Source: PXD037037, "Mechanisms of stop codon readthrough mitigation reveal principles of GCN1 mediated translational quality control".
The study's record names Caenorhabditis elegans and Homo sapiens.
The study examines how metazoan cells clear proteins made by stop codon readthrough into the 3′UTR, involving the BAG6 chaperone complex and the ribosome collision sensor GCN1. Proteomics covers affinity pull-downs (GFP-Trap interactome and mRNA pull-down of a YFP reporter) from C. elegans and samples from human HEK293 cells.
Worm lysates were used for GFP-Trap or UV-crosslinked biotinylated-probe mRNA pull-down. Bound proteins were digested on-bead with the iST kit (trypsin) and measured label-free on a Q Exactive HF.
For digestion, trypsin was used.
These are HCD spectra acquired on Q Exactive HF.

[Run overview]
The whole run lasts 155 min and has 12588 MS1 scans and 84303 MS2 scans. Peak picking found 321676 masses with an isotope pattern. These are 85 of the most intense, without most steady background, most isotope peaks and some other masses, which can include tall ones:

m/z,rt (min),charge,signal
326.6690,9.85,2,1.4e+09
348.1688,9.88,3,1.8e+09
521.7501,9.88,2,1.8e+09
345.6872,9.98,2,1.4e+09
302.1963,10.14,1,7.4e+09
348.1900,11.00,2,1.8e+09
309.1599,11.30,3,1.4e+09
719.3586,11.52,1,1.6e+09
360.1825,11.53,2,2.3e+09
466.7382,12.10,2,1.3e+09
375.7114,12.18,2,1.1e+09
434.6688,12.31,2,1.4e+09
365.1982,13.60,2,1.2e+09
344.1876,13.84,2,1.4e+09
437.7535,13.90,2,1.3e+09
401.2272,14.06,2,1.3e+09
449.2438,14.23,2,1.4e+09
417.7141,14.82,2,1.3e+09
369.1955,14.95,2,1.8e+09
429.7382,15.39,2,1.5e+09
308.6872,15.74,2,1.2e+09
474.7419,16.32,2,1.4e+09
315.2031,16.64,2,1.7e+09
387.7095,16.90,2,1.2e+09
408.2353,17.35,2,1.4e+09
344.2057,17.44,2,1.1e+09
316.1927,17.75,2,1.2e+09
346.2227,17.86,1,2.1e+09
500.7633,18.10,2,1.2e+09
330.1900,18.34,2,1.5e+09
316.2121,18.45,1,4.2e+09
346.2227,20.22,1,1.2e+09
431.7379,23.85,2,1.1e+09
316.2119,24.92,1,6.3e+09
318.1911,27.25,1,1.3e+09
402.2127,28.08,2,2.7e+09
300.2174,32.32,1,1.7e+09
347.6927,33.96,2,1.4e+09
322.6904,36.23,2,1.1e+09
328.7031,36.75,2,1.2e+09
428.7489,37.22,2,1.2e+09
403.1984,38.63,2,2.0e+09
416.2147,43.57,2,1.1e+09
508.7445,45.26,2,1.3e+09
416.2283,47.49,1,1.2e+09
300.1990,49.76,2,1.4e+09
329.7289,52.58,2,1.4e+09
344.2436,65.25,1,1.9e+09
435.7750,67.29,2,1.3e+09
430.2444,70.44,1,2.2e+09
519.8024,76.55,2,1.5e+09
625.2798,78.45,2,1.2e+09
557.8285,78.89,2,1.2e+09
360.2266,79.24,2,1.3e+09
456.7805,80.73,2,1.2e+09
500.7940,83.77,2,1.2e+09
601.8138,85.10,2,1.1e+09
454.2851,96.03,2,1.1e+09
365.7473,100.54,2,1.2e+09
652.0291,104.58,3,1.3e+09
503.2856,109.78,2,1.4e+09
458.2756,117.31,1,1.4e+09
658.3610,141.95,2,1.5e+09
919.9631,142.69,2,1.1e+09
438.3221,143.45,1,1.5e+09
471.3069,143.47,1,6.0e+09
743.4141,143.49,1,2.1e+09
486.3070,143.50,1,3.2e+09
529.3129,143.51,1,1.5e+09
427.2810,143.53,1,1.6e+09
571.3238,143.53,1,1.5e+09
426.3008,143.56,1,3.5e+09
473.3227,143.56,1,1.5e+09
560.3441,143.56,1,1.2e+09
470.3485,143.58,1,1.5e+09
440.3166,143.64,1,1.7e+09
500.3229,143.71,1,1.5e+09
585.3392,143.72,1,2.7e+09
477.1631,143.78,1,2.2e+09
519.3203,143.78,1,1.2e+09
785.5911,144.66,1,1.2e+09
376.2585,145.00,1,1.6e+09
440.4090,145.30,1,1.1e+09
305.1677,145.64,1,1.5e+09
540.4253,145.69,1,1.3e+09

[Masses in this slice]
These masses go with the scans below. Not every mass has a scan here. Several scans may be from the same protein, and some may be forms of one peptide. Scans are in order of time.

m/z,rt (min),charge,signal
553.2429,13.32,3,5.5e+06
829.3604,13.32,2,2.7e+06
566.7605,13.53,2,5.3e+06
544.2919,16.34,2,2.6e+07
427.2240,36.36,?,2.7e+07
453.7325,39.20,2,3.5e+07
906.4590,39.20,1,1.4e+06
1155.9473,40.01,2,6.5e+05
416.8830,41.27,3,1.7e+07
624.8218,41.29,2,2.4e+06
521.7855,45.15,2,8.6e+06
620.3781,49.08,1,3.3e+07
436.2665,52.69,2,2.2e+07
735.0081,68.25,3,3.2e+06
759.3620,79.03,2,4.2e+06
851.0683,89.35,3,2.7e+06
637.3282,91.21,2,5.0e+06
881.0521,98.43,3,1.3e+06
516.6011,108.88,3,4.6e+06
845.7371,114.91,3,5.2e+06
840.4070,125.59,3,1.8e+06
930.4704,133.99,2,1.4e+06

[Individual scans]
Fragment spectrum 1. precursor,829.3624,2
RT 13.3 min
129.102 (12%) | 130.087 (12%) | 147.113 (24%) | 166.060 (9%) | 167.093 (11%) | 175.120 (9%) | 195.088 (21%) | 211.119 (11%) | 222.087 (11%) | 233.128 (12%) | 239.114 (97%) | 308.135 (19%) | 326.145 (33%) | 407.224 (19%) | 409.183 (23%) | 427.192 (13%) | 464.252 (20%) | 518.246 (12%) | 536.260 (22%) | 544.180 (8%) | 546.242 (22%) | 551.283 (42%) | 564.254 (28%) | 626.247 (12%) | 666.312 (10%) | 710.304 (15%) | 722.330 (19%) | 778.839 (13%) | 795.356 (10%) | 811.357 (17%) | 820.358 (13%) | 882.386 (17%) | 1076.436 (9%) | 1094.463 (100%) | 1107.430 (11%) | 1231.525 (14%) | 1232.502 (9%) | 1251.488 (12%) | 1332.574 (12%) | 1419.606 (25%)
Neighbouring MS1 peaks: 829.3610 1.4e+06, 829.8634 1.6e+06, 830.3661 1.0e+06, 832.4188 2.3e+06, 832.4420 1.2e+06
Peak annotations: 129.102 y1-H2O, 130.087 y1-NH3, 147.113 y1, 211.119 a2, 239.114 b2, 308.135 b3-H2O, 326.145 b3, 407.224 y3, 409.183 b4-H2O, 427.192 b4, 464.252 y4, 536.260 a5, 546.242 b5-H2O, 551.283 y5, 564.254 b5, 626.247 b12++, 666.312 y6, 710.304 y13++, 778.839 y14++, 795.356 y7, 820.358 prec-H2O++, 882.386 y8, 1094.463 y10, 1107.430 b10, 1231.525 y11, 1251.488 b12, 1332.574 y12, 1419.606 y13
Peptide call: THSTHPDSEDSGPYK
Assignment confidence: 99%

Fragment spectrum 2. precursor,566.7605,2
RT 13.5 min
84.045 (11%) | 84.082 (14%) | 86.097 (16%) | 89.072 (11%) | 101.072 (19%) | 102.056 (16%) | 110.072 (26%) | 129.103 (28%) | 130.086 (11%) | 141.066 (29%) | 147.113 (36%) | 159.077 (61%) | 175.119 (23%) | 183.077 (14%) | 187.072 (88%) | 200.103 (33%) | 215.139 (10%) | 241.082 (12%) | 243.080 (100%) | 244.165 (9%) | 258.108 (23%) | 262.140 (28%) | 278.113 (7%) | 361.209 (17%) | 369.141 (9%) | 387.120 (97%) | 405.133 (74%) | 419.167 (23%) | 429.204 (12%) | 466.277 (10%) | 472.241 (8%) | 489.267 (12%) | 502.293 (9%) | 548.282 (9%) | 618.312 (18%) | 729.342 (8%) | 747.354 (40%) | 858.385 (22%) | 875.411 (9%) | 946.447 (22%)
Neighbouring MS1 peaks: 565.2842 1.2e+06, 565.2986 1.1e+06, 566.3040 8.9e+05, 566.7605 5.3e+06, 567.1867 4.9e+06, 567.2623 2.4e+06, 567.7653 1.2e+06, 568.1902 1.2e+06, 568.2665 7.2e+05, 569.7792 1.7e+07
Peak annotations: 84.045 immonium E-H2O, 84.082 immonium K-NH3, 101.072 immonium Q, 102.056 immonium E, 129.103 y1-H2O, 130.086 y1-NH3, 147.113 y1, 159.077 a2, 187.072 b2, 200.103 int AQ, 258.108 b3, 262.140 y2, 361.209 y3, 369.141 b4-NH3, 429.204 y7-H2O++, 472.241 y4-NH3, 489.267 y4, 618.312 y5, 729.342 y6-H2O, 747.354 y6, 858.385 y7-NH3, 875.411 y7, 946.447 y8
Peptide call: GEAQEEQVDK
Assignment confidence: 99%

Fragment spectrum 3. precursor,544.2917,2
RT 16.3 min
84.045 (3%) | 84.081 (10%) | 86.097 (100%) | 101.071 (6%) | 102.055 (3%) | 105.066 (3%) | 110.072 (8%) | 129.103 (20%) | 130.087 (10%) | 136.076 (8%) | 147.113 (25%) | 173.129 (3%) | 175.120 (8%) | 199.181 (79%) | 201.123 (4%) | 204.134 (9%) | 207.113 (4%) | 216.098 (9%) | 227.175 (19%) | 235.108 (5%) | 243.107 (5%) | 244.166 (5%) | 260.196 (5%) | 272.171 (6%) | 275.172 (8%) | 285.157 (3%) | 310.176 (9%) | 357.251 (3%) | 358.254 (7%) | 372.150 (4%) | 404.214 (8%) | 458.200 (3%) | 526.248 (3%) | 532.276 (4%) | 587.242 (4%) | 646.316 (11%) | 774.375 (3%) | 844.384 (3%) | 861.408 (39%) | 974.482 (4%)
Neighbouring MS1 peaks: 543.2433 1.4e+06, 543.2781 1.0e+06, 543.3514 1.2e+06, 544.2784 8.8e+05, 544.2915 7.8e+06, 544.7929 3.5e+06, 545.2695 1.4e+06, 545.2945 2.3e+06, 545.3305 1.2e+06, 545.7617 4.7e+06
Peak annotations: 84.045 immonium E-H2O, 84.081 immonium K-NH3, 86.097 immonium L/I, 101.071 immonium Q, 102.055 immonium E, 129.103 y1-H2O, 130.087 y1-NH3, 147.113 y1, 173.129 int IS-CO, 199.181 a2, 201.123 int IS, 204.134 y2, 216.098 int SQ, 227.175 b2, 243.107 int QN, 275.172 y3, 372.150 int NQE, 404.214 y4, 458.200 int SQNQ, 532.276 y5, 646.316 y6, 774.375 y7, 844.384 y8-NH3, 861.408 y8, 974.482 y9
Peptide call: IISQNQEAGK
Assignment confidence: 99%

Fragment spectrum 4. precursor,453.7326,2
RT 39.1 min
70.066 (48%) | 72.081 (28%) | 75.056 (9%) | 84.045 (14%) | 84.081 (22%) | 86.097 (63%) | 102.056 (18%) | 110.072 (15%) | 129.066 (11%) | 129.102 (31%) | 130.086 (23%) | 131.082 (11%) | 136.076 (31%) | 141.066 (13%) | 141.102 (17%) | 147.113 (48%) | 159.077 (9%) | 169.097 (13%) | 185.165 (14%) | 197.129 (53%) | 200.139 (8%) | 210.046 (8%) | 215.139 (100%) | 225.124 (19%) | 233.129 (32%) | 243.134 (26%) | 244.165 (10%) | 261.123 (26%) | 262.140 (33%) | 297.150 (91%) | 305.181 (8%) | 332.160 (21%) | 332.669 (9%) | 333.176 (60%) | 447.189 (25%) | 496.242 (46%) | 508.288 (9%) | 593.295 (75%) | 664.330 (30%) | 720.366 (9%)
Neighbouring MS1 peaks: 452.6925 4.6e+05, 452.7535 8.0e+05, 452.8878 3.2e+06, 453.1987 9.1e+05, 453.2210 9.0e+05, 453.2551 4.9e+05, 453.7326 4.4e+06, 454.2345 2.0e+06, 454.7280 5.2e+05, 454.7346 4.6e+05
Peak annotations: 70.066 immonium P, 84.045 immonium E-H2O, 84.081 immonium K-NH3, 86.097 immonium L/I, 102.056 a1, 129.102 y1-H2O, 130.086 y1-NH3, 136.076 immonium Y, 141.102 int AP-CO, 147.113 y1, 169.097 int AP, 215.139 a2, 225.124 b2-H2O, 233.129 int PY-CO, 243.134 b2, 261.123 int PY, 262.140 y2, 297.150 y5++, 332.160 int APY, 332.669 y6++, 333.176 y3, 447.189 int PYAD, 496.242 y4, 593.295 y5, 664.330 y6
Peptide call: ELAPYADK
Assignment confidence: 99%

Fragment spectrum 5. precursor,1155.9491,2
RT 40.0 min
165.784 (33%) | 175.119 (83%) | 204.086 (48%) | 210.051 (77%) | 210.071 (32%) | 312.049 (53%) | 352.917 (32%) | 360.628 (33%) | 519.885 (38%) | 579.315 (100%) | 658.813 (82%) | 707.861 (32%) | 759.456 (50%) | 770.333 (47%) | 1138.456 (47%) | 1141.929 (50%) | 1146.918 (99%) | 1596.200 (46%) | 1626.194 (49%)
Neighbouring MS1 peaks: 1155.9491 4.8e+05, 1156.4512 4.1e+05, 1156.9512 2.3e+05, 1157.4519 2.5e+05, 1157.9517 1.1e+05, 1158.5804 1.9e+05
Peak annotations: none
Peptide call: no peptide assigned

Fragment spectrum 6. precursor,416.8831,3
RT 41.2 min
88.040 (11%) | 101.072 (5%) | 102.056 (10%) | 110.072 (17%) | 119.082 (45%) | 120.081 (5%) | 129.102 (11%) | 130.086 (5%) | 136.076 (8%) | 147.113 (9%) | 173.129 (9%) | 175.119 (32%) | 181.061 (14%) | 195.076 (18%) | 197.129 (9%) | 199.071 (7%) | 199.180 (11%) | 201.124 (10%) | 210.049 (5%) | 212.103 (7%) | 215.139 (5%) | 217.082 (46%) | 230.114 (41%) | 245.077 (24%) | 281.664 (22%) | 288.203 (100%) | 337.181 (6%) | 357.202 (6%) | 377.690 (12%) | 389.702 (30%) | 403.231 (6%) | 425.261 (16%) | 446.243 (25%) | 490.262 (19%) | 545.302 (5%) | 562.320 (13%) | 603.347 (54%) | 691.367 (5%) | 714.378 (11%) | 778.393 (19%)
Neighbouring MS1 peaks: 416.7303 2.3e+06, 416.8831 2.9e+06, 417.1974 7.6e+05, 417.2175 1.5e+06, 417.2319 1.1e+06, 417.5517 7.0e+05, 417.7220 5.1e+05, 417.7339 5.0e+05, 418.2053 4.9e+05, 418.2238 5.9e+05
Peak annotations: 88.040 a1, 102.056 immonium E, 110.072 immonium H, 173.129 int LS-CO, 175.119 y1, 201.124 int LS, 217.082 a2, 245.077 b2, 281.664 y4++, 288.203 y2, 337.181 y5-H2O++, 389.702 y6++, 425.261 y3, 446.243 y7++, 562.320 y4, 691.367 y5, 778.393 y6
Peptide call: DEILSEHHIR
Assignment confidence: 99%

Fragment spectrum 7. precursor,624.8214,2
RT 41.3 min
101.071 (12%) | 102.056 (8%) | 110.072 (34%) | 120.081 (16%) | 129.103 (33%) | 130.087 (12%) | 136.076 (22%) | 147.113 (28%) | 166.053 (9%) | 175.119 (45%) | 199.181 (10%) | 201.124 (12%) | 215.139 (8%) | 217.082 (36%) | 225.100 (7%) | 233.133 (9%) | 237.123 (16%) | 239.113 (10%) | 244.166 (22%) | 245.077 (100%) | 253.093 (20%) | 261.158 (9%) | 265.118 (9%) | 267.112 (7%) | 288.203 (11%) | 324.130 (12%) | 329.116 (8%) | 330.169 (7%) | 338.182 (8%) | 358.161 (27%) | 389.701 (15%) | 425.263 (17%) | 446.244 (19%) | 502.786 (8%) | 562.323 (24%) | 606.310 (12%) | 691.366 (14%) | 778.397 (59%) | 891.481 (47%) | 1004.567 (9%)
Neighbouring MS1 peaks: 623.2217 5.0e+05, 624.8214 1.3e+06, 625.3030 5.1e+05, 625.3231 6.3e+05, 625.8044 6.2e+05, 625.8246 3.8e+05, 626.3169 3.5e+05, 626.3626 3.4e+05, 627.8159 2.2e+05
The same neutral mass as scan 6, at another charge and at about the same time. Recurring here: that scan's y1, y2, y3, y4, y5, y6, y6++ and y7++.
Peak annotations: 102.056 immonium E, 110.072 immonium H, 175.119 y1, 201.124 int LS, 217.082 a2, 245.077 b2, 288.203 y2, 330.169 a3, 358.161 b3, 389.701 y6++, 425.263 y3, 446.244 y7++, 502.786 y8++, 562.323 y4, 691.366 y5, 778.397 y6, 891.481 y7, 1004.567 y8
Peptide call: DEILSEHHIR
Assignment confidence: 99%

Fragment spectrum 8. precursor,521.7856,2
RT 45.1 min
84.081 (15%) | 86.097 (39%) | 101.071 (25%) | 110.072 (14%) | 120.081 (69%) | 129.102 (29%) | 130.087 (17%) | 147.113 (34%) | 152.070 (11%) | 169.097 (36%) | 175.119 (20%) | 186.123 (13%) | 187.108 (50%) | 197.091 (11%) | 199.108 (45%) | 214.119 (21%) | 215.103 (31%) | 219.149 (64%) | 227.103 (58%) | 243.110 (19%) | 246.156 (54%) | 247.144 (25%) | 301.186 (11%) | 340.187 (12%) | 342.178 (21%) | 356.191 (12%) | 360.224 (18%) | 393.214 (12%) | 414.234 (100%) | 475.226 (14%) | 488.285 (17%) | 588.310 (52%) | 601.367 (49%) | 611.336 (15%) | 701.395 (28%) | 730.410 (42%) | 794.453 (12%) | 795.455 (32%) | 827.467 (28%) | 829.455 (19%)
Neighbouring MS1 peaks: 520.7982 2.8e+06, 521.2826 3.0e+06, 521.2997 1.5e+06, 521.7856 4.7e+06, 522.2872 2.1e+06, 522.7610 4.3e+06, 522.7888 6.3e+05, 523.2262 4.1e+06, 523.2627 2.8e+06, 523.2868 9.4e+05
Peak annotations: 86.097 immonium L/I, 101.071 immonium Q, 175.119 y1, 186.123 a2, 197.091 b2-NH3, 214.119 b2, 246.156 y2, 342.178 b3, 356.191 int NQI, 475.226 y4, 588.310 y5, 701.395 y6, 829.455 y7
Peptide call: VNQILNDAR
Assignment confidence: 95%

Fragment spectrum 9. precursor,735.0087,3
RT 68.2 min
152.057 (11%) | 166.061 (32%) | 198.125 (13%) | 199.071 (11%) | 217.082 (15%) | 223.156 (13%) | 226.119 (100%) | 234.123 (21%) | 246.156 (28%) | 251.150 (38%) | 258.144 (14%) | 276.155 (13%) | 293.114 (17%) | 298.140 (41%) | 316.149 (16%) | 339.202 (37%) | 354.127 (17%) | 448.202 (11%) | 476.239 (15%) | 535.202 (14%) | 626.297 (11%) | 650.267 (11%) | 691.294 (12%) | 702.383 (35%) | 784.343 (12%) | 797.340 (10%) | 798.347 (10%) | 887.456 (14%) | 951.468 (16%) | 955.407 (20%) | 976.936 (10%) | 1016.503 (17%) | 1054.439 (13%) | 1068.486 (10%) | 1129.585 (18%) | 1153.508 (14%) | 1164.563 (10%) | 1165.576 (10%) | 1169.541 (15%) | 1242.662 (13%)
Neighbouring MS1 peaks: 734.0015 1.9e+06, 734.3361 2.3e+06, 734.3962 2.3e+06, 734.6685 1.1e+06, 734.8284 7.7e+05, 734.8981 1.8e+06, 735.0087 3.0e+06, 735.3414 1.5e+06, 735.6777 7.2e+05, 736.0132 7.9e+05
Peak annotations: 223.156 a2, 251.150 b2, 258.144 y2-H2O, 276.155 y2, 691.294 y6, 798.347 b8, 955.407 y8, 976.936 y18++, 1068.486 y9, 1169.541 y10
Peptide call: IHGGFGNDVHTIYTDDNAEK
Assignment confidence: 90%

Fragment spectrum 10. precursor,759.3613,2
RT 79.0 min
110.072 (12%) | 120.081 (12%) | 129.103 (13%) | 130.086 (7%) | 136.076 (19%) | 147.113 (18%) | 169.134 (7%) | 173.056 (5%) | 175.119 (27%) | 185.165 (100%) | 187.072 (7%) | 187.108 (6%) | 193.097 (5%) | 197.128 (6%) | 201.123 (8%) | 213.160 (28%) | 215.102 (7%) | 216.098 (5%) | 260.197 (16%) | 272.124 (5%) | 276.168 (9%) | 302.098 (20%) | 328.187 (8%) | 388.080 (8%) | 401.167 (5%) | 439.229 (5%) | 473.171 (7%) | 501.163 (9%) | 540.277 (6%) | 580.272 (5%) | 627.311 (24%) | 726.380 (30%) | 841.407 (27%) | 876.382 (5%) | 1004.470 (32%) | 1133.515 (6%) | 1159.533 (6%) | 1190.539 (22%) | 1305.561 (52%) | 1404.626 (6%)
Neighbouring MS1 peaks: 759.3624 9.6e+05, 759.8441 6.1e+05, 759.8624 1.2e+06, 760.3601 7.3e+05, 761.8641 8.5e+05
Peak annotations: 136.076 immonium Y, 173.056 int DG, 175.119 y1, 185.165 a2, 187.072 int GE, 187.108 int VS, 213.160 b2, 215.102 int VD, 272.124 int VDG, 276.168 y2, 302.098 int DGE, 328.187 b3, 401.167 int VDGE, 439.229 y3, 540.277 y4, 627.311 y5, 726.380 y6, 841.407 y7, 1004.470 y8, 1133.515 y9, 1190.539 y10, 1305.561 y11, 1404.626 y12
Peptide call: IVDGEYDVSTYTR
Assignment confidence: 99%

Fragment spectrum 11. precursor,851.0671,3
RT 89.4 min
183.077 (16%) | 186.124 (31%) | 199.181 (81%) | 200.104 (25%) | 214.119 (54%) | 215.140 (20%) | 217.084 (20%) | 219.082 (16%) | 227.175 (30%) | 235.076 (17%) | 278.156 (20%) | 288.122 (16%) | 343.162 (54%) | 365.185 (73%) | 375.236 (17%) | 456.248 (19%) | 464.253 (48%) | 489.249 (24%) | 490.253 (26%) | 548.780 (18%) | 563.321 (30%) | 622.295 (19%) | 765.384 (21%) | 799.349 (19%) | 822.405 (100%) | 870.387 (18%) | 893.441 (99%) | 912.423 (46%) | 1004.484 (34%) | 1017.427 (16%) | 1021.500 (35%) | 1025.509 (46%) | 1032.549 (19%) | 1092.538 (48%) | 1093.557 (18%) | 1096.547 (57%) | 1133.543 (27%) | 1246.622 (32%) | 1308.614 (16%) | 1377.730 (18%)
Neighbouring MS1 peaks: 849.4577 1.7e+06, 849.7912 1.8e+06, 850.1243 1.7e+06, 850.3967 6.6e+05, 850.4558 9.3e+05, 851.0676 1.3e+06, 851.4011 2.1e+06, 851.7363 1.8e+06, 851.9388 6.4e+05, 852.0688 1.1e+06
Peak annotations: 199.181 a2, 200.104 int AQ, 217.084 int SE, 219.082 int AM[Oxidation], 227.175 b2, 235.076 int M[Oxidation]S, 278.156 y2, 288.122 int SEA, 365.185 y3, 464.253 y4, 548.780 b11++, 563.321 y5, 622.295 b12++, 765.384 y7, 822.405 y8, 893.441 y9, 912.423 b9, 1004.484 y10-NH3, 1021.500 y10, 1025.509 b10, 1032.549 b11-CH4SO, 1092.538 y11, 1096.547 b11, 1308.614 y13
Peptide call: LISGEHM[Oxidation]GALAM[Oxidation]SEAQAGSDVVSMK
Assignment confidence: 99%

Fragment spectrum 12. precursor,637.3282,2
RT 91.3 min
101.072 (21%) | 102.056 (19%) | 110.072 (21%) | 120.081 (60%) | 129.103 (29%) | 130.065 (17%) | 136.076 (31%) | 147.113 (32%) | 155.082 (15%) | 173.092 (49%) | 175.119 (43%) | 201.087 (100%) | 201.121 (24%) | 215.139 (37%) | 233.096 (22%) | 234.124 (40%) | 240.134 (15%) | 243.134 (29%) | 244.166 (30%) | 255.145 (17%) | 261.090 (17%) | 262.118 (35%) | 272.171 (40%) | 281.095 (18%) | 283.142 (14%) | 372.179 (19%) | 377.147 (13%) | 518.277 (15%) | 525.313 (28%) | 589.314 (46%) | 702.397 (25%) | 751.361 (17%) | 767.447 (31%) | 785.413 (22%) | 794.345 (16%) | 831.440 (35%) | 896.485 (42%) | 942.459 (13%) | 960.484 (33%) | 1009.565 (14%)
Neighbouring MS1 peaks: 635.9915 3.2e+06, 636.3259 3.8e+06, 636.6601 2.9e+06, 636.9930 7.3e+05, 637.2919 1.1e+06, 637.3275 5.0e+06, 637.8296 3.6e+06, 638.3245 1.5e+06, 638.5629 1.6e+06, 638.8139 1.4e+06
Peak annotations: 102.056 immonium E, 173.092 a2, 175.119 y1, 201.087 b2, 255.145 y2-NH3, 272.171 y2, 372.179 int EIE, 518.277 y4, 525.313 y5-CH4SO, 589.314 y5, 702.397 y6, 767.447 y7-CH4SO, 831.440 y7, 896.485 y8-CH4SO, 960.484 y8, 1009.565 y9-CH4SO
Peptide call: AEIEEIAM[Oxidation]VPR
Assignment confidence: 99%

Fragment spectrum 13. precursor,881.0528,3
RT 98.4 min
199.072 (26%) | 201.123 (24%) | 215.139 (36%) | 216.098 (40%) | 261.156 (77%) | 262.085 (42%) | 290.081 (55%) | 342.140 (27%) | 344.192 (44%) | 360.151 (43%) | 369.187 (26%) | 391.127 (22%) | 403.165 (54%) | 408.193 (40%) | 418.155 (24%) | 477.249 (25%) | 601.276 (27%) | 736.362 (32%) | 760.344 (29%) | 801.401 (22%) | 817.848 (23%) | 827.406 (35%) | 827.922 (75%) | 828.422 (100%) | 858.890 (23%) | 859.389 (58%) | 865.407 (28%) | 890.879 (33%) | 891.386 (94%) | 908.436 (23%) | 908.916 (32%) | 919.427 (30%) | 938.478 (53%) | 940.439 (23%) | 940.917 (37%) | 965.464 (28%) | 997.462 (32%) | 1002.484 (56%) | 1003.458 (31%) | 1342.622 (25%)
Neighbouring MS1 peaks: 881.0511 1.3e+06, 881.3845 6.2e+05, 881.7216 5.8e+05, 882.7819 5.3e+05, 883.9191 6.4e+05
Peak annotations: 261.156 y3, 262.085 int M[Oxidation]GG, 342.140 b4-H2O, 344.192 y4-CH4SO, 360.151 b4, 391.127 int TC[Carbamidomethyl]E, 403.165 int C[Carbamidomethyl]EL, 408.193 y4, 736.362 y7, 858.890 y15-CH4SO++, 865.407 y8, 890.879 y15++, 1002.484 y9
Peptide call: GSNTC[Carbamidomethyl]ELVFDNC[Carbamidomethyl]EIHESQIM[Oxidation]GGK
Assignment confidence: 90%

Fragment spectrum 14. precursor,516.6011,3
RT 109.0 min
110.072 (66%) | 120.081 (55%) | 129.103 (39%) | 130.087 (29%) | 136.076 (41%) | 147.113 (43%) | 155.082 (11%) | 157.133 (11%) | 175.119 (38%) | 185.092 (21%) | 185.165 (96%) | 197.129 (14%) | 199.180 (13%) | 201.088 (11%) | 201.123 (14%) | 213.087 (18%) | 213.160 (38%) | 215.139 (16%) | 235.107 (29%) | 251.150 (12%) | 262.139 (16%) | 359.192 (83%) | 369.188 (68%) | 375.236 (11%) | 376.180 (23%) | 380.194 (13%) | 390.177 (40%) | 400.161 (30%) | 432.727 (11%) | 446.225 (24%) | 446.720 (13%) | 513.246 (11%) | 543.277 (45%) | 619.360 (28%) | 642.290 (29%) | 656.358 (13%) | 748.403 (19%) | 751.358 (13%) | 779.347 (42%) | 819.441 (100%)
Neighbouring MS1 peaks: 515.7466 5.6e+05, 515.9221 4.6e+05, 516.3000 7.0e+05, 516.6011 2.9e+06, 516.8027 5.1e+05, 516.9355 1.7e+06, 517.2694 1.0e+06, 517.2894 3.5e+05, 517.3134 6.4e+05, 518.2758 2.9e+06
Peak annotations: 110.072 immonium H, 120.081 immonium F, 129.103 y1-H2O, 130.087 y1-NH3, 147.113 y1, 185.092 int PS, 213.087 int PD, 235.107 a2, 251.150 int HI, 262.139 y2, 359.192 y3, 380.194 int HIE, 390.177 b6++, 400.161 b3, 446.225 y4, 446.720 b7++, 513.246 b4, 543.277 y5, 642.290 b5, 656.358 y6, 751.358 a6, 779.347 b6
Peptide call: DFHIEHLLPSPDK
Assignment confidence: 99%

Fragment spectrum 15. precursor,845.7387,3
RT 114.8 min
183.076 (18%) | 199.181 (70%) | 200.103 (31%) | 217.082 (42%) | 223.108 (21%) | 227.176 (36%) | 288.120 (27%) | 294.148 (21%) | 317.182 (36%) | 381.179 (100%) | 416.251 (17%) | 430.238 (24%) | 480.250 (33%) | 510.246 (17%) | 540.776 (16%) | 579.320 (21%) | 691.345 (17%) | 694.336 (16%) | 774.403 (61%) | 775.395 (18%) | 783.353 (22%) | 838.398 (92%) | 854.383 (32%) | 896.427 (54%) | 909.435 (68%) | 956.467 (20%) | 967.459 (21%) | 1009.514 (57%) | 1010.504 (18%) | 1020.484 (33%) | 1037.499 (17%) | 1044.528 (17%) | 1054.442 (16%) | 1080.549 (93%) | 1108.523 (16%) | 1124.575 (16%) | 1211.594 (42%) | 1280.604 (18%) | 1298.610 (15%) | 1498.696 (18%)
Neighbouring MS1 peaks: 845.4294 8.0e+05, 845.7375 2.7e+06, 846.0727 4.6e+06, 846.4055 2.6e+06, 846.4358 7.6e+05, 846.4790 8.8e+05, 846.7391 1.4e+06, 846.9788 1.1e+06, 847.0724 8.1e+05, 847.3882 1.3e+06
Relative to scan 11, this peptide measures about 15.99 Da lighter. Recurring here: that scan's b2. Moved by the same mass, divided by the ion's charge: that scan's b9 to 896.427, b10 to 1009.514, b11 to 1080.549, b11++ to 540.776.
Peak annotations: 199.181 a2, 200.103 int AQ, 217.082 int SE, 227.176 b2, 288.120 int SEA, 294.148 y2, 317.182 y3-CH4SO, 381.179 y3, 416.251 y4-CH4SO, 480.250 y4, 510.246 y10-H2O++, 540.776 b11++, 579.320 y5, 694.336 y6, 774.403 y8-CH4SO, 838.398 y8, 896.427 b9, 909.435 y9, 1009.514 b10, 1037.499 y10, 1044.528 y11-CH4SO, 1080.549 b11, 1108.523 y11, 1211.594 b12, 1280.604 b13-H2O, 1298.610 b13, 1498.696 b15
Peptide call: LISGEHMGALAMSEAQAGSDVVSM[Oxidation]K
Assignment confidence: 99%

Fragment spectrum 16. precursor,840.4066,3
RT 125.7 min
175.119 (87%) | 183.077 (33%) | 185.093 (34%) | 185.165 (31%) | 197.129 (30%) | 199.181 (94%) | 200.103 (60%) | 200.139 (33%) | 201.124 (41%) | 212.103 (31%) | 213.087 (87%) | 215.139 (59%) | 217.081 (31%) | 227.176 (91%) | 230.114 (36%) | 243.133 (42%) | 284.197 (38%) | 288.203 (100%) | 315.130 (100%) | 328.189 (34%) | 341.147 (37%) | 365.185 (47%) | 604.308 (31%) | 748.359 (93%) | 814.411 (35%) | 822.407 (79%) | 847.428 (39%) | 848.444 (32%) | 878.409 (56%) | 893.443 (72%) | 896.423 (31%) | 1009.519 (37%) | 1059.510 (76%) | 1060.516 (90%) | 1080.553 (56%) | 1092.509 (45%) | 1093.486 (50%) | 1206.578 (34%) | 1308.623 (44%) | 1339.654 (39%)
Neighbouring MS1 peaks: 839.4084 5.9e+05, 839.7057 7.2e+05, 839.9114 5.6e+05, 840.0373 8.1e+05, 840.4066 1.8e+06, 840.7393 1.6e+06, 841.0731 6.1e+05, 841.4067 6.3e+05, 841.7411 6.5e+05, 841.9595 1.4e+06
Against scan 15, the neutral mass is about 16.00 Da lighter. Recurring here: scan 15's b2, b9, b10 and b11. Shifted by that mass: scan 15's y3 to 365.185, y8 to 822.407, y9 to 893.443.
Peak annotations: 199.181 a2, 227.176 b2, 365.185 y3, 748.359 y7-NH3, 822.407 y8, 878.409 b9-H2O, 893.443 y9, 896.423 b9, 1009.519 b10, 1080.553 b11, 1308.623 y13
Peptide call: LISGEHMGALAMSEAQAGSDVVSMK
Assignment confidence: 90%
Apparently also in the isolation window: FNSENVMTEEEFPDVGSGGSDLR (3+), giving 175.119 y1, 288.203 y2, 604.308 y6, 847.428 y9, 1059.510 y11, 1206.578 y12

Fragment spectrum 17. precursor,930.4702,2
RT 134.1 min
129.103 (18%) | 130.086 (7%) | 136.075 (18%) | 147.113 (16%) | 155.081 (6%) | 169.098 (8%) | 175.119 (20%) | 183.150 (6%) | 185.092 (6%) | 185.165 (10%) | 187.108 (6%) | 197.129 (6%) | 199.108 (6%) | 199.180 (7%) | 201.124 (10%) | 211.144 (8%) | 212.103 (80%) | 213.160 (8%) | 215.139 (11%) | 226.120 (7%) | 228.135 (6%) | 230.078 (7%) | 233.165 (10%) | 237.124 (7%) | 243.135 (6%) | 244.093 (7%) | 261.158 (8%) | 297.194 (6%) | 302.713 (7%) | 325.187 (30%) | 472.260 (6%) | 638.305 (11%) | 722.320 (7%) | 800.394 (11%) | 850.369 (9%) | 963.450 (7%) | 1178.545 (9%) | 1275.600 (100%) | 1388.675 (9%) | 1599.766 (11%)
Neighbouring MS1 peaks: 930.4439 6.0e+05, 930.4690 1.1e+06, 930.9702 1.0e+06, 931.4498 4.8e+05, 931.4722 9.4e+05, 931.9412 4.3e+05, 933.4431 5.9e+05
Peak annotations: 175.119 y1, 233.165 a2, 261.158 b2, 325.187 int PNL, 472.260 b4, 638.305 y11++, 800.394 y14++, 850.369 y7, 963.450 y8, 1178.545 y10, 1275.600 y11, 1388.675 y12, 1599.766 y14
Peptide call: LFPNLPSQIQ[Deamidated]C[Carbamidomethyl]SEAVR
Assignment confidence: 50%

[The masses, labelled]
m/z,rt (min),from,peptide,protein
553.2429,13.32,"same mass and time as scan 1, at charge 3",THSTHPDSEDSGPYK,ama-1
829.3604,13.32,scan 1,THSTHPDSEDSGPYK,ama-1
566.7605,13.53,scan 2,GEAQEEQVDK,ama-1
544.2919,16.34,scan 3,IISQNQEAGK,lbp-4
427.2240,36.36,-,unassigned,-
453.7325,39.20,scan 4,ELAPYADK,ivd-1
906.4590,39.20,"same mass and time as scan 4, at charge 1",ELAPYADK,ivd-1
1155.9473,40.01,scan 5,unassigned,-
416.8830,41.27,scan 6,DEILSEHHIR,lbp-4
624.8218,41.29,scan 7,DEILSEHHIR,lbp-4
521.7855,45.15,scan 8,VNQILNDAR,ama-1
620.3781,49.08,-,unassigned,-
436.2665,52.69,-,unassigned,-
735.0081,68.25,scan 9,IHGGFGNDVHTIYTDDNAEK,ama-1
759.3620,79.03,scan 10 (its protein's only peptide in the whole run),IVDGEYDVSTYTR,T01G9.2 (rests on one peptide)
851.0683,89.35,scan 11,LISGEHM[Oxidation]GALAM[Oxidation]SEAQAGSDVVSMK,ivd-1
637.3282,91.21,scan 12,AEIEEIAM[Oxidation]VPR,ama-1
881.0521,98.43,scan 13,GSNTC[Carbamidomethyl]ELVFDNC[Carbamidomethyl]EIHESQIM[Oxidation]GGK,ivd-1
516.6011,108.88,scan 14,DFHIEHLLPSPDK,cah-4
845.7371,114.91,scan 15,LISGEHMGALAMSEAQAGSDVVSM[Oxidation]K,ivd-1
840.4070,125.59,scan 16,LISGEHMGALAMSEAQAGSDVVSMK,ivd-1
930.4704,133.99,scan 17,LFPNLPSQIQ[Deamidated]C[Carbamidomethyl]SEAVR (uncertain),"CC domain-containing protein (A0A7R9SVJ0), if the peptide is right"

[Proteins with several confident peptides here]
- Scans 1, 2, 8, 9 and 12: 5 peptides of DNA-directed RNA polymerase II subunit RPB1 (ama-1, P16356). These scans cover residues 507-517, 599-613, 735-743, 1229-1248 and 1261-1270 of its 1856 residues.
- Scans 3, 6 and 7: 2 peptides of Fatty acid-binding protein homolog 4 (lbp-4, Q23092). These scans cover residues 44-53 and 94-103 of its 145 residues.
- Scans 4, 11, 13, 15 and 16: 3 peptides of Isovaleryl-CoA dehydrogenase, mitochondrial (ivd-1, G5EEH6). These scans cover residues 57-64, 150-174 and 242-264 of its 419 residues.